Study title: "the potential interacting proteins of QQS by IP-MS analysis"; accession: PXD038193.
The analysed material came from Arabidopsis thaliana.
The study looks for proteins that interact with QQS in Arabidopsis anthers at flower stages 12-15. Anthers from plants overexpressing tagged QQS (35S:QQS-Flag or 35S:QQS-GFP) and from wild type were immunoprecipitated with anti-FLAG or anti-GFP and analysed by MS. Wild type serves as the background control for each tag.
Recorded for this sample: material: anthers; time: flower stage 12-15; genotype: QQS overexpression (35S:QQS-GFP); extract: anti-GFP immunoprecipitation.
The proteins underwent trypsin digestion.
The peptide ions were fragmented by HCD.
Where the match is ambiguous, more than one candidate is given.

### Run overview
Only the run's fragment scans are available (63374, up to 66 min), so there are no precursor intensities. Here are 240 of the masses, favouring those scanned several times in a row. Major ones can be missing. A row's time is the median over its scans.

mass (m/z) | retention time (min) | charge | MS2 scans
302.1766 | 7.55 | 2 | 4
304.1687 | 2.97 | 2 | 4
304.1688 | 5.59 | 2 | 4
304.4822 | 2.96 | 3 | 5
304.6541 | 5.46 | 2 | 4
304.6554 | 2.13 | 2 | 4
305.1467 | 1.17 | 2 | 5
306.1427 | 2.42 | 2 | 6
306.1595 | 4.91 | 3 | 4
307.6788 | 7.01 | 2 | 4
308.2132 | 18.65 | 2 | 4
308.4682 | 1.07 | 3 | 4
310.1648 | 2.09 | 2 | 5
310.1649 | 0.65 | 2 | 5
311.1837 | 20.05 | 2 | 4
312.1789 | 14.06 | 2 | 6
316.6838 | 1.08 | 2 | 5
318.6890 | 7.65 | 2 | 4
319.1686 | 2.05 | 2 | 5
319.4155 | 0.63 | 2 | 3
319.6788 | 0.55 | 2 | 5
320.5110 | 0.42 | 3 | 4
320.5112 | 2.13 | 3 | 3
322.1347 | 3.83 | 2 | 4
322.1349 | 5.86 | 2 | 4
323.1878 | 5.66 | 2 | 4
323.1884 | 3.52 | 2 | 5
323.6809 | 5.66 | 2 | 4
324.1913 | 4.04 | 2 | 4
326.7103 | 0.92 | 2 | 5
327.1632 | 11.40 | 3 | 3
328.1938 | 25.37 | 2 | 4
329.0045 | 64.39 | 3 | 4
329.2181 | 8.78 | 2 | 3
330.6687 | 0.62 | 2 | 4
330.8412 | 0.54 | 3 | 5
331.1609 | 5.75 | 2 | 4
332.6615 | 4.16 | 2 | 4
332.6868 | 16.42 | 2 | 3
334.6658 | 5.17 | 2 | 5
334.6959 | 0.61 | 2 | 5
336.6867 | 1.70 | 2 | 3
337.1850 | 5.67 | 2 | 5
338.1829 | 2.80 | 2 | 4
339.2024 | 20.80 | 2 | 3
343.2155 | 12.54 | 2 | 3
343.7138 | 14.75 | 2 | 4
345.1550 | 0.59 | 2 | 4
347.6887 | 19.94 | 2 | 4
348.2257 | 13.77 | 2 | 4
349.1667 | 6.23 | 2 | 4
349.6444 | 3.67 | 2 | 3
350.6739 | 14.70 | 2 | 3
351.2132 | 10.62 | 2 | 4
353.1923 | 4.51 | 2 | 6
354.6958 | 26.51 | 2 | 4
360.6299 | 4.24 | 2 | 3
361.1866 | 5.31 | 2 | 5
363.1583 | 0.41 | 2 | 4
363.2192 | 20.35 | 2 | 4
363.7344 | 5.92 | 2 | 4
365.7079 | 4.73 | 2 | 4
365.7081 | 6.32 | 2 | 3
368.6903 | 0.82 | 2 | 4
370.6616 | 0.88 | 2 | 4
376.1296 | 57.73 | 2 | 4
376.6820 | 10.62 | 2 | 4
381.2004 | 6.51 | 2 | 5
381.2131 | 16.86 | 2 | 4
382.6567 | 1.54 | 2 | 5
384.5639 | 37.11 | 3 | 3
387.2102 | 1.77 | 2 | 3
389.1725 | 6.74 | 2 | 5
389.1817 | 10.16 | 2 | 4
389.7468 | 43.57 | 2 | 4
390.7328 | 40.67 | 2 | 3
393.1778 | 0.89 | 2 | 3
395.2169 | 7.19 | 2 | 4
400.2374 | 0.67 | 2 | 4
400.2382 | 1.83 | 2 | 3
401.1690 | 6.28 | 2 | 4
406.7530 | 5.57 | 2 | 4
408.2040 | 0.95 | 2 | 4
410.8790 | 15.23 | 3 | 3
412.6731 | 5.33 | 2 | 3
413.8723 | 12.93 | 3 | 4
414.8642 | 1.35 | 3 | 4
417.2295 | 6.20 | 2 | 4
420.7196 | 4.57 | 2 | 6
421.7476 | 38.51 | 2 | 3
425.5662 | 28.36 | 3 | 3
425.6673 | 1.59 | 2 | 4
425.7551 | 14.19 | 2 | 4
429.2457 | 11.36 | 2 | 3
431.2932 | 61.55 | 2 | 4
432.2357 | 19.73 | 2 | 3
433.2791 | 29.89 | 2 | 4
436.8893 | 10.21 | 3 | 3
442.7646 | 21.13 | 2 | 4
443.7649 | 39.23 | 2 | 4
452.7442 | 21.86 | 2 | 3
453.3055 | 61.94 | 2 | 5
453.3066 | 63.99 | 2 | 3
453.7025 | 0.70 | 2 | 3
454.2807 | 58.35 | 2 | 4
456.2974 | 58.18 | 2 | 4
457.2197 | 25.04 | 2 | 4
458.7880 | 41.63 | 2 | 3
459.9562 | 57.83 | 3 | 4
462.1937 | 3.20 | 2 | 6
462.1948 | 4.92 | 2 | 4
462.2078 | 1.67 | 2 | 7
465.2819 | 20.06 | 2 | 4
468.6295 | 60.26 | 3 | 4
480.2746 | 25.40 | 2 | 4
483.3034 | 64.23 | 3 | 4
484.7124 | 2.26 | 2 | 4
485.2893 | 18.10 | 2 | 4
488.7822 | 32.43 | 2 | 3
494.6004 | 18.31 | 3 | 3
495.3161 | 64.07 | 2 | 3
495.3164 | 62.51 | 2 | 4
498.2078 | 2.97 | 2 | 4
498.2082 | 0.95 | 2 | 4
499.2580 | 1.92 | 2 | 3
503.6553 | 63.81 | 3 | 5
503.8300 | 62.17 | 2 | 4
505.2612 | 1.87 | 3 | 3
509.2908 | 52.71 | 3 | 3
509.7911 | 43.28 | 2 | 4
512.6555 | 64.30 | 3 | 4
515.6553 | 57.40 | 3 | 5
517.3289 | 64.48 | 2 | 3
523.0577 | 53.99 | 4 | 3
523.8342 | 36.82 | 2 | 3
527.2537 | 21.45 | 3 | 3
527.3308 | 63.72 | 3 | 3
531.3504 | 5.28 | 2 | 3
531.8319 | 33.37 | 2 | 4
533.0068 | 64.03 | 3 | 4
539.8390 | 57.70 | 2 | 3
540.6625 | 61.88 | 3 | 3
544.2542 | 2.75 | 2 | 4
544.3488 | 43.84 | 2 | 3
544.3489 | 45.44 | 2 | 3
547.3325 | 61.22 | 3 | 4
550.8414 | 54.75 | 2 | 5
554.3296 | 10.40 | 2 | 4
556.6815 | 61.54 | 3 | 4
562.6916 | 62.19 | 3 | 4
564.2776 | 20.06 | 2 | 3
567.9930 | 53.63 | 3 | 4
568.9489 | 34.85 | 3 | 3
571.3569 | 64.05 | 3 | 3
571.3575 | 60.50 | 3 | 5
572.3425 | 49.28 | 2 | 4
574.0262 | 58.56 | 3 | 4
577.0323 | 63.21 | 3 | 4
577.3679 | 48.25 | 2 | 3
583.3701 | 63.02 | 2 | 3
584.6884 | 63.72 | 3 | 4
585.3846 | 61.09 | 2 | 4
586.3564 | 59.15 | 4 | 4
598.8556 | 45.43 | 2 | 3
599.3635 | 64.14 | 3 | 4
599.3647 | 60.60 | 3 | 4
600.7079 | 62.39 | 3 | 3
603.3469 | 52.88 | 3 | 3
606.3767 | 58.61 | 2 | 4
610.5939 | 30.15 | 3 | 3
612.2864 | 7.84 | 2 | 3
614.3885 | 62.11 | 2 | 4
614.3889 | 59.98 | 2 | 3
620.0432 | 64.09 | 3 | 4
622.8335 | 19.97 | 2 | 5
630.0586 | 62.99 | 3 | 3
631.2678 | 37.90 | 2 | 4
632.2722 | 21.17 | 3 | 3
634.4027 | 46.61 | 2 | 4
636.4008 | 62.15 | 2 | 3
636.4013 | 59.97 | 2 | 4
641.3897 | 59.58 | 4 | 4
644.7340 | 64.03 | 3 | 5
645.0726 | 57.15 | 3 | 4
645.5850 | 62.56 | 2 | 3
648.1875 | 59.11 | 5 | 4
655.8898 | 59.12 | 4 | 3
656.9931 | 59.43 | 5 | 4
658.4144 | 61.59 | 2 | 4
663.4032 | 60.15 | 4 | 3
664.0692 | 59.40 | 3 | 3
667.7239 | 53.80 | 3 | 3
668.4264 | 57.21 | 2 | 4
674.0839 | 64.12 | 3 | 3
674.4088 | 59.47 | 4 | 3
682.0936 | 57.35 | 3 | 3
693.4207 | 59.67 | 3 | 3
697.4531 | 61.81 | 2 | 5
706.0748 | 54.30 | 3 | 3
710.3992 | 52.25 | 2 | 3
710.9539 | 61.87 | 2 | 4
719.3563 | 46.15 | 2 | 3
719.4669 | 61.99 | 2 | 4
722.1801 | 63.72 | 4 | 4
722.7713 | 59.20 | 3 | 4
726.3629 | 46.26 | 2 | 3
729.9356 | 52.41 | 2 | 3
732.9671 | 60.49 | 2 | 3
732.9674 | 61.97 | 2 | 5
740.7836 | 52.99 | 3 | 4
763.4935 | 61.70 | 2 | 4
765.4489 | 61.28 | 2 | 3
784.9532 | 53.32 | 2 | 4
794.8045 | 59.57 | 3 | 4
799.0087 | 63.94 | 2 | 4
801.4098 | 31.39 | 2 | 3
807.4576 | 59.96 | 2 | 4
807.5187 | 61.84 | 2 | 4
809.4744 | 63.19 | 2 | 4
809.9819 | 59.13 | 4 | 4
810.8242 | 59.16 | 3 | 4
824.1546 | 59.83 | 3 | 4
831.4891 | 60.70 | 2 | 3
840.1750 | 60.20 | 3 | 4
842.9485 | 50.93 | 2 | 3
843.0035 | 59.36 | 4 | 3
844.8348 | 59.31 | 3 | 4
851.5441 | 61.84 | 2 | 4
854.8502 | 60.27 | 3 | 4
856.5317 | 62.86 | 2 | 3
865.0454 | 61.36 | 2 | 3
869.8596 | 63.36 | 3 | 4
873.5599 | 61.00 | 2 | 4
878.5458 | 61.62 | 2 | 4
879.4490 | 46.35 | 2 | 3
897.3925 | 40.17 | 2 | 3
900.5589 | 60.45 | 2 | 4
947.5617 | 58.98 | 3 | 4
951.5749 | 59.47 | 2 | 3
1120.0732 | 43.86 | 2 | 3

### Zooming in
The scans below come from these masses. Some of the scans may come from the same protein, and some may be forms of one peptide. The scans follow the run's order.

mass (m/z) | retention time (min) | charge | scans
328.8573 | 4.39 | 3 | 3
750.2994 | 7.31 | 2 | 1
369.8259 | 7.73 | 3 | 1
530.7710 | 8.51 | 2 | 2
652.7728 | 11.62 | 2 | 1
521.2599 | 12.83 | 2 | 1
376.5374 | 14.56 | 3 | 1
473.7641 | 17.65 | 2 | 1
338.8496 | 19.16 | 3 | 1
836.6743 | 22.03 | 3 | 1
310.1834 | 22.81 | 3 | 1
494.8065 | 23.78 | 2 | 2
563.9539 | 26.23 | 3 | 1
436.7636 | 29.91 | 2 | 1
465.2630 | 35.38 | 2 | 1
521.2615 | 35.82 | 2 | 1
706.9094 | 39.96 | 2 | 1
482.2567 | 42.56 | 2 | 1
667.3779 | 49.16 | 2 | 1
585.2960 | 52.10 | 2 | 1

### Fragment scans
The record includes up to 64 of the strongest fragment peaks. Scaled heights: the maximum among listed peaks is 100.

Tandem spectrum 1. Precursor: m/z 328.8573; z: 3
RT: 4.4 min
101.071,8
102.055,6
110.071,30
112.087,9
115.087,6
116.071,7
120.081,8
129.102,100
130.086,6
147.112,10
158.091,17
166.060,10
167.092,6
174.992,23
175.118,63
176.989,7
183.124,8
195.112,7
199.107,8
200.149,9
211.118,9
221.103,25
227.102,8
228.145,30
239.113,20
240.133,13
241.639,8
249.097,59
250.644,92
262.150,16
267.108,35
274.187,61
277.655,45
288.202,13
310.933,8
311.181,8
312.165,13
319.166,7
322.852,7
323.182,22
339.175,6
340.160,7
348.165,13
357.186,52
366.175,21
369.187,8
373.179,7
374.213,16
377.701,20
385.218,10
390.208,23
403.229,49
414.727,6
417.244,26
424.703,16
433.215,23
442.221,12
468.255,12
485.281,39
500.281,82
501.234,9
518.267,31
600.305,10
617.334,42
Putative peptide: RAEKPEVR
Confidence: confident, 99%
What each peak is: Imm-E = 102.055, Imm-R-17 = 112.087, y1-17 = 158.091, y1 = 175.118, int. PE-28 = 199.107, a2 = 200.149, b2-17 = 211.118, int. PE = 227.102, b2 = 228.145, y4-18(2+) = 241.639, y4(2+) = 250.644, y2 = 274.187, precursor-18(3+) = 322.852, precursor-17(3+) = 323.182, b3-18 = 339.175, b3-17 = 340.160, b3 = 357.186, y3-18 = 385.218, y3 = 403.229, y7(2+) = 414.727, b4-17 = 468.255, b4 = 485.281, y4 = 500.281
Probably co-isolated: VEHVQQSR [z=3] - y2 = 262.150, b3 = 366.175, y3 = 390.208, y4 = 518.267, y5 = 617.334

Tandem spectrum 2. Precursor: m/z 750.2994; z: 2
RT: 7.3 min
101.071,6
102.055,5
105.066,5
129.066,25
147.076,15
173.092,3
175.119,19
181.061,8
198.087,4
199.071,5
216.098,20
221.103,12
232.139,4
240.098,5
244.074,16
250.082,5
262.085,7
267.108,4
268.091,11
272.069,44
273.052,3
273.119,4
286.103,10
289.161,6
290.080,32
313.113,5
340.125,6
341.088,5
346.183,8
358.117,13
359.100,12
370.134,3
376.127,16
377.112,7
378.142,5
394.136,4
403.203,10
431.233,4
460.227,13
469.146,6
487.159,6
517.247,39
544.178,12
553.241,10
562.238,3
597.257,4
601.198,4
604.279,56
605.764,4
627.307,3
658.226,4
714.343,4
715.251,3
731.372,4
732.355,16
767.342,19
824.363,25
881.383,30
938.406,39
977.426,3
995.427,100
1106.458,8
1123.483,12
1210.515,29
Putative peptide: EC(+57.02)SQGGGGYSGGGGGGR
Confidence: confident, 99%
What each peak is: Imm-Q = 101.071, a1 = 102.055, y1 = 175.119, int. SQ-18 = 198.087, int. SQ = 216.098, y2 = 232.139, a2 = 262.085, b2-18 = 272.069, int. SQG = 273.119, y3 = 289.161, b2 = 290.080, y4 = 346.183, int. C(+57.02)SQ-18 = 358.117, b3-18 = 359.100, int. C(+57.02)SQ = 376.127, b3 = 377.112, y5 = 403.203, y6 = 460.227, b4-18 = 487.159, y7 = 517.247, b5-18 = 544.178, y14-18(2+) = 553.241, b6-18 = 601.198, y8 = 604.279, y15(2+) = 605.764, b7-18 = 658.226, b8-18 = 715.251, y9 = 767.342, y10 = 824.363, y11 = 881.383, y12 = 938.406, y13-18 = 977.426, y13 = 995.427, y14-17 = 1106.458, y14 = 1123.483, y15 = 1210.515

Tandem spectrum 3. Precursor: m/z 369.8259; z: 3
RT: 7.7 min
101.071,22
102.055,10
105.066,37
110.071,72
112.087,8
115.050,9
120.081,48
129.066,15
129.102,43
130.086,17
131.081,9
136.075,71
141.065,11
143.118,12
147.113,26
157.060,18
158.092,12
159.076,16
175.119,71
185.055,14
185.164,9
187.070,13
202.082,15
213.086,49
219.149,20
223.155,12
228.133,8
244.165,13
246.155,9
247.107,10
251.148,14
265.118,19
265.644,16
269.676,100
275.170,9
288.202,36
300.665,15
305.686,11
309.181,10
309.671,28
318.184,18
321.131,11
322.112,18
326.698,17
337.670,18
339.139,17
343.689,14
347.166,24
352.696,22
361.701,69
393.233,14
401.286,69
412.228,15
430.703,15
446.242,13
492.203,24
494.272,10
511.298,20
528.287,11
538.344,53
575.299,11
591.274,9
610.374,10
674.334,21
Putative peptide: SC(+57.02)GESGHFAR
Confidence: leaning, 70%
What each peak is: Imm-E = 102.055, Imm-H = 110.071, Imm-R-17 = 112.087, Imm-F = 120.081, y1-17 = 158.092, y1 = 175.119, y2 = 246.155, y4(2+) = 265.644, y6(2+) = 337.670, y8(2+) = 430.703, y6 = 674.334

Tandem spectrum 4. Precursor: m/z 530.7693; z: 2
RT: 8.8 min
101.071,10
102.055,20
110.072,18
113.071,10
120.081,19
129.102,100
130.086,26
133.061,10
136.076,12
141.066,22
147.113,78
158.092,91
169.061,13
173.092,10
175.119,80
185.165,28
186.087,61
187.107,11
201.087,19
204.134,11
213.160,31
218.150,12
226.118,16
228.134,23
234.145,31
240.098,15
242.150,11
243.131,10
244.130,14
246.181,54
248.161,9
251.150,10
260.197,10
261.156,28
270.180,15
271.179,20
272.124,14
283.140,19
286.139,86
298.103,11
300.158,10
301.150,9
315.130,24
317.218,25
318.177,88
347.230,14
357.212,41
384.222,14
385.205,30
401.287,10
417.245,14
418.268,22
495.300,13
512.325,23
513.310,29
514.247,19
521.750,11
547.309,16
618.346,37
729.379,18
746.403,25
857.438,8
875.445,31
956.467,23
Putative peptide: NAEQAEALSK
Confidence: confident, 99%
What each peak is: Imm-Q = 101.071, Imm-E = 102.055, y1-18 = 129.102, y1-17 = 130.086, y1 = 147.113, a2 = 158.092, b2-17 = 169.061, b2 = 186.087, y2 = 234.145, int. AEA = 272.124, b3-17 = 298.103, b3 = 315.130, y3 = 347.230, int. AEAL = 385.205, y4 = 418.268, y5 = 547.309, y6 = 618.346, y7-17 = 729.379, y7 = 746.403, y8-18 = 857.438, y8 = 875.445

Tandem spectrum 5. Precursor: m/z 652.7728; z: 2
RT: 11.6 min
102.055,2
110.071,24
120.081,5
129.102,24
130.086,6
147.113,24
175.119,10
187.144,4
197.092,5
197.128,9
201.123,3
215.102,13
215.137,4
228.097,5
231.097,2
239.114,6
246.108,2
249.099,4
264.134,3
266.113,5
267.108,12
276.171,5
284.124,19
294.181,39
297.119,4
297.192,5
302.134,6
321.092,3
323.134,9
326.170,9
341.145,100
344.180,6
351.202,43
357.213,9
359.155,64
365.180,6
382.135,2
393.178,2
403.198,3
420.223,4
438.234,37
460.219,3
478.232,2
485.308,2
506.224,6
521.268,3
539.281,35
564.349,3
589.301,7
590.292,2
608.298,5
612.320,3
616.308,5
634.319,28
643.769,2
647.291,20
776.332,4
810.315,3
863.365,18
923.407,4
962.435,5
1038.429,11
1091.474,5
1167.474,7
Putative peptide: HEDLTC(+57.02)C(+57.02)VDR
Confidence: fairly confident, 90%
What each peak is: Imm-E = 102.055, Imm-H = 110.071, y1 = 175.119, a2 = 239.114, b2-18 = 249.099, b2 = 267.108, b3 = 382.135, precursor-18(2+) = 643.769, y6 = 810.315, y7 = 923.407, y8 = 1038.429, y9 = 1167.474

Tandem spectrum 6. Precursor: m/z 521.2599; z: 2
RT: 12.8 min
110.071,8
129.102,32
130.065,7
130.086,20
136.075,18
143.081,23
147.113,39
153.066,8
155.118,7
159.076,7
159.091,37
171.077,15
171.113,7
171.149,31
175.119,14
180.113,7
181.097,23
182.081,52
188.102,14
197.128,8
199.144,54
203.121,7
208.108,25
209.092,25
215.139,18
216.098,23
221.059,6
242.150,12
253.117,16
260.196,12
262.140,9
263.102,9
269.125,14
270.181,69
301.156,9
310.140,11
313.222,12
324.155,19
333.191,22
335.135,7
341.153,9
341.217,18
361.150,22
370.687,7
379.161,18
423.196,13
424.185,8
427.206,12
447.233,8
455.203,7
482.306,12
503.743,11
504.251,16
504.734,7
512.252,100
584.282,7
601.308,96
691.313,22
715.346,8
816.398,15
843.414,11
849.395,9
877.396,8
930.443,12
Putative peptide: QPTNPGNWK
Confidence: confident, 99%
What each peak is: y1-18 = 129.102, y1-17 = 130.086, y1 = 147.113, Imm-W = 159.091, int. TN-28 = 188.102, b2-18 = 208.108, b2-17 = 209.092, int. TN = 216.098, int. NPG = 269.125, y5(2+) = 301.156, b3-17 = 310.140, y2 = 333.191, b4-18 = 423.196, b4-17 = 424.185, y3 = 447.233, int. PGNW = 455.203, y4 = 504.251, precursor-18(2+) = 512.252, y5-17 = 584.282, y5 = 601.308, b7-18 = 691.313, y6 = 715.346, y7 = 816.398, b8-18 = 877.396

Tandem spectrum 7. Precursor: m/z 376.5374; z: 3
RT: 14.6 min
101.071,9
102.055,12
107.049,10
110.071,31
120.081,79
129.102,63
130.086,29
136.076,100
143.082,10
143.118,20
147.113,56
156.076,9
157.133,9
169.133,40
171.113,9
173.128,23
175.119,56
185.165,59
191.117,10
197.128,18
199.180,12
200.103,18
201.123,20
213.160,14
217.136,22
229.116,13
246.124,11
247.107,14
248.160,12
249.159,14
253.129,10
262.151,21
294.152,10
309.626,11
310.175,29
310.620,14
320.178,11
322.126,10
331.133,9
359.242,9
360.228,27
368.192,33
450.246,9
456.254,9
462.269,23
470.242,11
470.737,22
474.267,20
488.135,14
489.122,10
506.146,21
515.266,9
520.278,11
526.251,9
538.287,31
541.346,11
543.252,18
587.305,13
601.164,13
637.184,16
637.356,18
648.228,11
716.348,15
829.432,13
Putative peptide: VAQLEHQFR
Confidence: fairly confident, 95%
What each peak is: Imm-Q = 101.071, Imm-E = 102.055, Imm-H = 110.071, Imm-F = 120.081, a2 = 143.118, b2 = 171.113, y1 = 175.119, y3 = 450.246, y7-18(2+) = 470.242, y7-17(2+) = 470.737, y4 = 587.305, y5 = 716.348, y6 = 829.432

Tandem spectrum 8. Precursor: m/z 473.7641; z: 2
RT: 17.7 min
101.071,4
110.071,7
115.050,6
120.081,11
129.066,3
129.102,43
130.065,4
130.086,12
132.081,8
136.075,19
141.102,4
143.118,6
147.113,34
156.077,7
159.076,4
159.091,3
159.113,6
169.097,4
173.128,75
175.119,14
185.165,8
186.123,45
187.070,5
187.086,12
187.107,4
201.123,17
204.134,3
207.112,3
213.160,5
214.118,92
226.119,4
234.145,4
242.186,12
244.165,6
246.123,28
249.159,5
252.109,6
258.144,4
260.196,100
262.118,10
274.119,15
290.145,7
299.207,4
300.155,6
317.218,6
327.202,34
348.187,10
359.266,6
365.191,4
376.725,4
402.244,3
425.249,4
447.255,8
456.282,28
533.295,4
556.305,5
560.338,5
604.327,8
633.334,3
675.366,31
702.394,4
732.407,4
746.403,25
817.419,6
Putative peptide: SLGEIVNSK
Confidence: confident, 99%
What each peak is: y1-18 = 129.102, y1-17 = 130.086, y1 = 147.113, a2 = 173.128, b2 = 201.123, y2 = 234.145, b3 = 258.144, int. LGE = 300.155, int. IVN = 327.202, y3 = 348.187, y7-17(2+) = 365.191, y4 = 447.255, y5 = 560.338, y7 = 746.403

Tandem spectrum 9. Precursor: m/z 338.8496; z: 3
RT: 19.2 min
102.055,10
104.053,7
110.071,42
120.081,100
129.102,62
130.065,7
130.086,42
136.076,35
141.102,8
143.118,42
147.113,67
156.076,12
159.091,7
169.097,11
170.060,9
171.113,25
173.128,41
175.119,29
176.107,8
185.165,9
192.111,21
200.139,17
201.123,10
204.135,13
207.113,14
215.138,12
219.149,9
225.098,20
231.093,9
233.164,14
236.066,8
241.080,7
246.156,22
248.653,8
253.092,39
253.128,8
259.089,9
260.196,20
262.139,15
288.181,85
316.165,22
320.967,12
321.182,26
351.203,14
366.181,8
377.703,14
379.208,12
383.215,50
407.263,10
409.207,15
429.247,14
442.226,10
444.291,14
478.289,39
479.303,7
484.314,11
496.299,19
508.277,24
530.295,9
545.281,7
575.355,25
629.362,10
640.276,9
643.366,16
Putative peptide: LEEFIHAR
Confidence: confident, 98%
What each peak is: Imm-E = 102.055, Imm-H = 110.071, Imm-F = 120.081, y1 = 175.119, y3(2+) = 192.111, a2 = 215.138, y2 = 246.156, y4(2+) = 248.653, y6-18(2+) = 377.703, y3 = 383.215, y7-18(2+) = 442.226, y4-18 = 478.289, y4 = 496.299, y5 = 643.366

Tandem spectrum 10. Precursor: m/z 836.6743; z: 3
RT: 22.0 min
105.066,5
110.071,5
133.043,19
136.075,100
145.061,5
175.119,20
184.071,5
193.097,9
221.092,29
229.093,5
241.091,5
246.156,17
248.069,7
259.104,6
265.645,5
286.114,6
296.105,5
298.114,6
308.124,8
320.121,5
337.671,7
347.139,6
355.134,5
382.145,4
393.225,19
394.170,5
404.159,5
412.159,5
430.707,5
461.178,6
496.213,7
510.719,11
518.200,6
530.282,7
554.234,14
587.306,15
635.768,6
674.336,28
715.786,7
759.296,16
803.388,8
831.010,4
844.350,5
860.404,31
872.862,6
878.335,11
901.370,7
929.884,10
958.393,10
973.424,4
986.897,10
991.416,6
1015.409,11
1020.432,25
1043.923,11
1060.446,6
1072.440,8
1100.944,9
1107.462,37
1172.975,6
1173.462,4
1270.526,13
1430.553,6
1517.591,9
Putative peptide: YGSGGGGGGGGGGLSC(+57.02)YSC(+57.02)GESGHFAR
Confidence: confident, 99%
What each peak is: Imm-H = 110.071, Imm-C(cam) = 133.043, Imm-Y = 136.075, int. GS = 145.061, y1 = 175.119, a2 = 193.097, b2 = 221.092, int. GGGG = 229.093, y2 = 246.156, int. SC(+57.02) = 248.069, int. GSGG = 259.104, y4(2+) = 265.645, b3 = 308.124, y6(2+) = 337.671, b4-18 = 347.139, y3 = 393.225, b5-18 = 404.159, y8(2+) = 430.707, b6-18 = 461.178, y9(2+) = 510.719, b7-18 = 518.200, y4 = 530.282, y10(2+) = 554.234, y5 = 587.306, y11(2+) = 635.768, y6 = 674.336, y12(2+) = 715.786, y13(2+) = 759.296, y7 = 803.388, y15(2+) = 844.350, y8 = 860.404, y16(2+) = 872.862, b13 = 878.335, y17(2+) = 901.370, y18(2+) = 929.884, y19(2+) = 958.393, y20(2+) = 986.897, b14 = 991.416, y21(2+) = 1015.409, y9 = 1020.432, y22(2+) = 1043.923, b15-18 = 1060.446, y23(2+) = 1072.440, y24(2+) = 1100.944, y10 = 1107.462, y26(2+) = 1172.975, y11 = 1270.526, y12 = 1430.553, y13 = 1517.591

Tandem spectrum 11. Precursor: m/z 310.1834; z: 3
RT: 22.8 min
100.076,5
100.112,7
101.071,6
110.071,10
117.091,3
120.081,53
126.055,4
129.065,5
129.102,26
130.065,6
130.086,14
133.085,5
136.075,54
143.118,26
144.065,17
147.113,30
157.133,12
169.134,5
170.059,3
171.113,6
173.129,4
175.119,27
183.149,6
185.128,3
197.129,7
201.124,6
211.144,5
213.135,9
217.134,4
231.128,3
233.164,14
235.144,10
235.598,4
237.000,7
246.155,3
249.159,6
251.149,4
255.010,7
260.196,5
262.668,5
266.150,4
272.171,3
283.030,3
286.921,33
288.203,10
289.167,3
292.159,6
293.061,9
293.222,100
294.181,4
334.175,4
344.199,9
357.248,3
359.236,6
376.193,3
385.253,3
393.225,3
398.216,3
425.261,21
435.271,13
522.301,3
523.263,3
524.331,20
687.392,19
Putative peptide: AGLYVHLR
Confidence: confident, 99%
What each peak is: a2 = 101.071, Imm-H = 110.071, b2 = 129.065, Imm-Y = 136.075, y1 = 175.119, y3(2+) = 213.135, y4(2+) = 262.668, y2 = 288.203, int. GLY = 334.175, y5(2+) = 344.199, y3 = 425.261, y4 = 524.331, y5 = 687.392

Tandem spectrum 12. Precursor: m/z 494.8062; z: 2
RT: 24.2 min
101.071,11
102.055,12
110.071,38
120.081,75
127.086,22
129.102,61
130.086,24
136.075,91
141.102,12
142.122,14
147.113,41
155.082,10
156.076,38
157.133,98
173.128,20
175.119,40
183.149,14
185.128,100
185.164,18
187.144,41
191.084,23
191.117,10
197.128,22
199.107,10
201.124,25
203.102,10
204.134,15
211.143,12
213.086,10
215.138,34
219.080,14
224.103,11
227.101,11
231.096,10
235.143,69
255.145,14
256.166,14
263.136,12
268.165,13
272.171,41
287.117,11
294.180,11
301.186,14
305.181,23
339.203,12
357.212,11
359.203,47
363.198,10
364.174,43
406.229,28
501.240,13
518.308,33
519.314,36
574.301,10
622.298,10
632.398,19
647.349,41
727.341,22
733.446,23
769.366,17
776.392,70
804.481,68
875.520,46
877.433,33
Putative peptide: IAATILTTGK
Confidence: confident, 99%
What each peak is: y1-18 = 129.102, y1-17 = 130.086, y1 = 147.113, a2 = 157.133, b2 = 185.128, y2 = 204.134, b3 = 256.166, y3 = 305.181, b4-18 = 339.203, b4 = 357.212, y4 = 406.229, y5 = 519.314, y6 = 632.398, y7 = 733.446, y8 = 804.481, y9 = 875.520

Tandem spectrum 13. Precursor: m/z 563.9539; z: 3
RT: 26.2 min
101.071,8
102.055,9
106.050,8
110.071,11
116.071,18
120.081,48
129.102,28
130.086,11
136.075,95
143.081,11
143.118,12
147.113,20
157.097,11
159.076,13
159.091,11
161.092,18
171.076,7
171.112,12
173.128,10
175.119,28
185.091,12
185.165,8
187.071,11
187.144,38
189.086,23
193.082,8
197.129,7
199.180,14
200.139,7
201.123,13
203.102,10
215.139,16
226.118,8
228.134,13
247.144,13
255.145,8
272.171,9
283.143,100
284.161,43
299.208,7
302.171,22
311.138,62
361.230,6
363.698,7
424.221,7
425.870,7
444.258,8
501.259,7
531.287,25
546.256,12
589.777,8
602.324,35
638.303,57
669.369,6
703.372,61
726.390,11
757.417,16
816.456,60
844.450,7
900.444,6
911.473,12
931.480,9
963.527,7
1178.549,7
Putative peptide: TSLIPSC(+57.02)SSPEDLKR
Confidence: confident, 99%
What each peak is: Imm-E = 102.055, a2 = 161.092, b2-18 = 171.076, y1 = 175.119, b2 = 189.086, y3-17(2+) = 200.139, b3-18 = 284.161, b3 = 302.171, y13(3+) = 501.259, y9(2+) = 546.256, y10(2+) = 589.777, y11(2+) = 638.303, y6 = 757.417, y7 = 844.450, y8 = 931.480, y10 = 1178.549

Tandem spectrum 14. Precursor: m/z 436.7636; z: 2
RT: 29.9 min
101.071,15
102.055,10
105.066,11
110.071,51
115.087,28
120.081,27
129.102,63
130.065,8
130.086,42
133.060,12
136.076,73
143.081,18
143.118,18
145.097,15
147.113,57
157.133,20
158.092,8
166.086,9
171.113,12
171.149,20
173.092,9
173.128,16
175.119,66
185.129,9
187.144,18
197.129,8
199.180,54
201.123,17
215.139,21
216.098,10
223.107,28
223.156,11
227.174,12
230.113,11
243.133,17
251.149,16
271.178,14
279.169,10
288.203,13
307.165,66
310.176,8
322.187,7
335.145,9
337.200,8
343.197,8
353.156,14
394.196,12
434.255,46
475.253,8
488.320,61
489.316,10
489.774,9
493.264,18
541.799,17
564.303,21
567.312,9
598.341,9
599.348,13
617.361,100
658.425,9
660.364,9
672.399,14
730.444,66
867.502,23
Putative peptide: AAIESILR
Confidence: confident, 99%
What each peak is: Imm-E = 102.055, a2 = 115.087, b2 = 143.081, y1-17 = 158.092, y1 = 175.119, y2-17 = 271.178, y2 = 288.203, y4 = 488.320, b6-18 = 567.312, y5-18 = 599.348, y5 = 617.361, y6 = 730.444

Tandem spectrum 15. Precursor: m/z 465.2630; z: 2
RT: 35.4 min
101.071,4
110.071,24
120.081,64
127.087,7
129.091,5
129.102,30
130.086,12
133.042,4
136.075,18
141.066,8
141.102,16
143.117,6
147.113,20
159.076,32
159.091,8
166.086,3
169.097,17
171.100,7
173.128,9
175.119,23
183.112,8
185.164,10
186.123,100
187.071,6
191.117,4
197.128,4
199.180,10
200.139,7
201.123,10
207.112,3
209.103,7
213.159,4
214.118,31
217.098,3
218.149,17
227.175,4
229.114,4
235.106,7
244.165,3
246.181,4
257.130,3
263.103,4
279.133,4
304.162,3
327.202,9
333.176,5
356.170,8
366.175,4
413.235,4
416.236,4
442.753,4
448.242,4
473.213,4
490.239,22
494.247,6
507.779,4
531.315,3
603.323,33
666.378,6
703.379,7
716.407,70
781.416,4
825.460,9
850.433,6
Putative peptide: NVLLWER
Confidence: fairly confident, 95%
What each peak is: Imm-W = 159.091, y1 = 175.119, a2 = 186.123, b2 = 214.118, y2 = 304.162, b3 = 327.202, y3-17 = 473.213, y3 = 490.239, y4 = 603.323, y5 = 716.407

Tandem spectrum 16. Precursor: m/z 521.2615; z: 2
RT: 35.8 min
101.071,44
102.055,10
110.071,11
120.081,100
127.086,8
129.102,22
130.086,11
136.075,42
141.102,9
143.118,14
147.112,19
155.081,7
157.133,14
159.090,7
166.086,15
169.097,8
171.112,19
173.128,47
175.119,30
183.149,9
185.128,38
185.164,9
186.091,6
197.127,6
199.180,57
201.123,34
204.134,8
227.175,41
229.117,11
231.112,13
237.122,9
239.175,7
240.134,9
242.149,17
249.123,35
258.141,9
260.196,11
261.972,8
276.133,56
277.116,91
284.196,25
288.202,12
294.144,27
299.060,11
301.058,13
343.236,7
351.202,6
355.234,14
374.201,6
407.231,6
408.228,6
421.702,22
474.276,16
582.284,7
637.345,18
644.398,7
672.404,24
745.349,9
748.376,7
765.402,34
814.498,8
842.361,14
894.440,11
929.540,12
Putative peptide: FEQYWLR
Confidence: confident, 99%
What each peak is: Imm-Q = 101.071, Imm-E = 102.055, Imm-F = 120.081, Imm-Y = 136.075, Imm-W = 159.090, y1 = 175.119, a2 = 249.123, b2 = 277.116, y2 = 288.202, y3 = 474.276, y4 = 637.345, y5-17 = 748.376, y5 = 765.402, y6 = 894.440

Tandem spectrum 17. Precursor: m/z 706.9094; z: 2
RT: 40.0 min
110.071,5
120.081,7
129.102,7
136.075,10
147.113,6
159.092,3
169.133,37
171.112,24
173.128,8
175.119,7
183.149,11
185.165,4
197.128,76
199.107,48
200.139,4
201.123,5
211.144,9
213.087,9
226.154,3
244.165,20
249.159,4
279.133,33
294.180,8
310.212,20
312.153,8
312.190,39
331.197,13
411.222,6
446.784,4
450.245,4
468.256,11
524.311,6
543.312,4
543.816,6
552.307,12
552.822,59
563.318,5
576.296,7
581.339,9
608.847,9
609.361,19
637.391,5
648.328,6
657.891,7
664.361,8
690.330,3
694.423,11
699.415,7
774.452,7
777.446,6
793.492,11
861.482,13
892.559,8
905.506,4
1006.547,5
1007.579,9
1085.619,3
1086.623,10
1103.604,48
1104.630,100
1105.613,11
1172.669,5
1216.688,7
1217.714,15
Putative peptide: PVLPTQLTSSTLR
Confidence: confident, 99%
What each peak is: a2 = 169.133, y1 = 175.119, b2 = 197.128, int. LPT-18 = 294.180, b3 = 310.212, int. LPT = 312.190, y10(2+) = 552.307, y5 = 563.318, y11(2+) = 608.847, y6 = 664.361, y7 = 777.446, y8 = 905.506, y9 = 1006.547, y10 = 1103.604, y11 = 1216.688

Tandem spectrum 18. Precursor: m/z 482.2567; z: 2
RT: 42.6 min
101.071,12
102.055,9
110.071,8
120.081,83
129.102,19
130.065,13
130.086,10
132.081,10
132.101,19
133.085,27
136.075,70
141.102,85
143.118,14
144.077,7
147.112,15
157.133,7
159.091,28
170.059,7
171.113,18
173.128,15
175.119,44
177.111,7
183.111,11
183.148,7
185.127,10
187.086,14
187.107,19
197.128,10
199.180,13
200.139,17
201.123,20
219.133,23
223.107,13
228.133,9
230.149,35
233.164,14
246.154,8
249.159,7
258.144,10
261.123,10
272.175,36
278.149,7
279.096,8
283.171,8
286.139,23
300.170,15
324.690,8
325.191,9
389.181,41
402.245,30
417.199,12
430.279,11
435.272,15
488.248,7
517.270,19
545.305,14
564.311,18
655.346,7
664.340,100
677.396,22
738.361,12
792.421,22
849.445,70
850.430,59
Putative peptide: IWFDNLR
Confidence: confident, 98%
What each peak is: Imm-F = 120.081, Imm-W = 159.091, y1 = 175.119, a2 = 272.175, b2 = 300.170, y3 = 402.245, y6-17(2+) = 417.199, y4 = 517.270, y5 = 664.340
Probably co-isolated: IGDLELFR [z=2] - b2 = 171.113, b3 = 286.139, y3 = 435.272, y4 = 564.311, y5 = 677.396, y6 = 792.421, y7 = 849.445

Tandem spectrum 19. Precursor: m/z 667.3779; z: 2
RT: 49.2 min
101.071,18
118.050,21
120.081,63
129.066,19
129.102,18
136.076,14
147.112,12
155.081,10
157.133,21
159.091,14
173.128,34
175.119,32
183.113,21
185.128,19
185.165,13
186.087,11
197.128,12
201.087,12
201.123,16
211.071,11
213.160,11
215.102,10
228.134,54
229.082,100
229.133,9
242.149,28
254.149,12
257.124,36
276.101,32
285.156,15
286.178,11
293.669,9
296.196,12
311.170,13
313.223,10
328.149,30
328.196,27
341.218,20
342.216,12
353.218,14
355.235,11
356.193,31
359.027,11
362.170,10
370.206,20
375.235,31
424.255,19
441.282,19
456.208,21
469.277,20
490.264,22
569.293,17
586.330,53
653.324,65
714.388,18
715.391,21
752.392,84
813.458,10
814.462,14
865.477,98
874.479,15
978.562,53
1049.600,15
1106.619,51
Putative peptide: GAVGALLVYDISR
Confidence: fairly confident, 85%
What each peak is: a2 = 101.071, b2 = 129.066, Imm-Y = 136.076, y1 = 175.119, b3 = 228.134, int. GAL = 242.149, b4 = 285.156, a5 = 328.196, int. VGAL = 341.218, int. GALL = 355.235, b5 = 356.193, y3 = 375.235, a6 = 441.282, b6 = 469.277, y4 = 490.264, y5 = 653.324, y6 = 752.392, y7 = 865.477, y8 = 978.562, y9 = 1049.600, y10 = 1106.619

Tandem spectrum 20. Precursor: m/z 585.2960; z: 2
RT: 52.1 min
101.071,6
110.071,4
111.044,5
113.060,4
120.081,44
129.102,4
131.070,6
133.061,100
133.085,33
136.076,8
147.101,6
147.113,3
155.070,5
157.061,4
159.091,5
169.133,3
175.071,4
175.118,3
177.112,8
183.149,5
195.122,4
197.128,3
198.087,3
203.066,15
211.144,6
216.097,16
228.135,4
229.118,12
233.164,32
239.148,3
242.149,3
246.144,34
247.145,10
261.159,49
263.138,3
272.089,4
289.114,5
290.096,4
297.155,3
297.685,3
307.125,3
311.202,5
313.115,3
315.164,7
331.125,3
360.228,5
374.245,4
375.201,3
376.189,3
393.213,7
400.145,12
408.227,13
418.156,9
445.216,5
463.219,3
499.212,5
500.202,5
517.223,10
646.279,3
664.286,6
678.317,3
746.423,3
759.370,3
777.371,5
Putative peptide: SDSQVFLFLN
Confidence: confident, 99%
What each peak is: Imm-Q = 101.071, Imm-F = 120.081, y1 = 133.061, a2 = 175.071, int. SQ-18 = 198.087, b2 = 203.066, int. SQ = 216.097, y2-18 = 228.135, y2-17 = 229.118, int. FL-28 = 233.164, y2 = 246.144, int. VF = 247.145, int. FL = 261.159, b3-18 = 272.089, b3 = 290.096, int. SQV-18 = 297.155, int. DSQ-18 = 313.115, int. SQV = 315.164, int. DSQ = 331.125, int. VFL = 360.228, int. LFL = 374.245, y3-18 = 375.201, y3-17 = 376.189, y3 = 393.213, b4-18 = 400.145, int. FLF = 408.227, b4 = 418.156, b5-18 = 499.212, b5-17 = 500.202, b5 = 517.223, b6-18 = 646.279, b6 = 664.286, b7-18 = 759.370, b7 = 777.371

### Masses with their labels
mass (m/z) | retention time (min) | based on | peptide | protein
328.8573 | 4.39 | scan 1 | RAEKPEVR | RPL24A (or a close relative)
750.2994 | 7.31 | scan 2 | EC(+57.02)SQGGGGYSGGGGGGR | CSP4
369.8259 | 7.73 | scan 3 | SC(+57.02)GESGHFAR (uncertain) | CSP4 (or a close relative), if the peptide is right
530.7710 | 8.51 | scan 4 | NAEQAEALSK | G6PD6
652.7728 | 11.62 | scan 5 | HEDLTC(+57.02)C(+57.02)VDR | GCP2
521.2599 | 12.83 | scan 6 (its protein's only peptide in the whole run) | QPTNPGNWK | Expressed protein (Q9SKT5) (rests on one peptide)
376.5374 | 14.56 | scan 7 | VAQLEHQFR | GCP2
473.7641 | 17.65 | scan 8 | SLGEIVNSK | Helicase ATP-binding domain-containing protein (A0A178UJD5)
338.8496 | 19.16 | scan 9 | LEEFIHAR | CK1 (or a close relative)
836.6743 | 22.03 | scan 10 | YGSGGGGGGGGGGLSC(+57.02)YSC(+57.02)GESGHFAR | CSP4
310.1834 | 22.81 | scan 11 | AGLYVHLR | BGAL8 (or a close relative)
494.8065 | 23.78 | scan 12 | IAATILTTGK | GCP2
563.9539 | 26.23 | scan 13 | TSLIPSC(+57.02)SSPEDLKR | CK1
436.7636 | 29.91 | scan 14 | AAIESILR | Uncharacterized protein F14F8_60 (Q9LFV8)
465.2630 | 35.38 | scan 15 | NVLLWER | CK1
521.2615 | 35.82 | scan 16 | FEQYWLR | CK1
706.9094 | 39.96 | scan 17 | PVLPTQLTSSTLR | ACX3 (or a close relative)
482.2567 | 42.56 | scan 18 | IWFDNLR | ACX3 (or a close relative)
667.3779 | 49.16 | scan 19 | GAVGALLVYDISR | -
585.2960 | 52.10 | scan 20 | SDSQVFLFLN | RPL24A (or a close relative)

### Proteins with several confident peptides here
- Scans 1 and 20: 2 peptides of Large ribosomal subunit protein eL24z (RPL24A, Q42347). These scans cover residues 26-35 and 97-104 of its 164 residues. Each could also come from a close relative.
- Scans 2 and 10: 2 peptides of Cold shock domain-containing protein 4 (CSP4, Q38896). These scans cover residues 150-193 of its 201 residues. Scan 3 may belong here too.
- Scans 5, 7 and 12: 3 peptides of Gamma-tubulin complex component 2 (GCP2, Q9C5H9). These scans cover residues 158-166, 297-306 and 423-432 of its 678 residues.
- Scans 9, 13, 15 and 16: 4 peptides of Probable choline kinase 1 (CK1, Q9M9H6). These scans cover residues 7-21, 113-120, 153-159 and 333-339 of its 346 residues. 1 of the peptides could also come from a close relative.
- Scans 17 and 18: 2 peptides of Acyl-coenzyme A oxidase 3, peroxisomal (ACX3, P0CZ23). These scans cover residues 289-295 and 509-521 of its 675 residues. Each could also come from a close relative.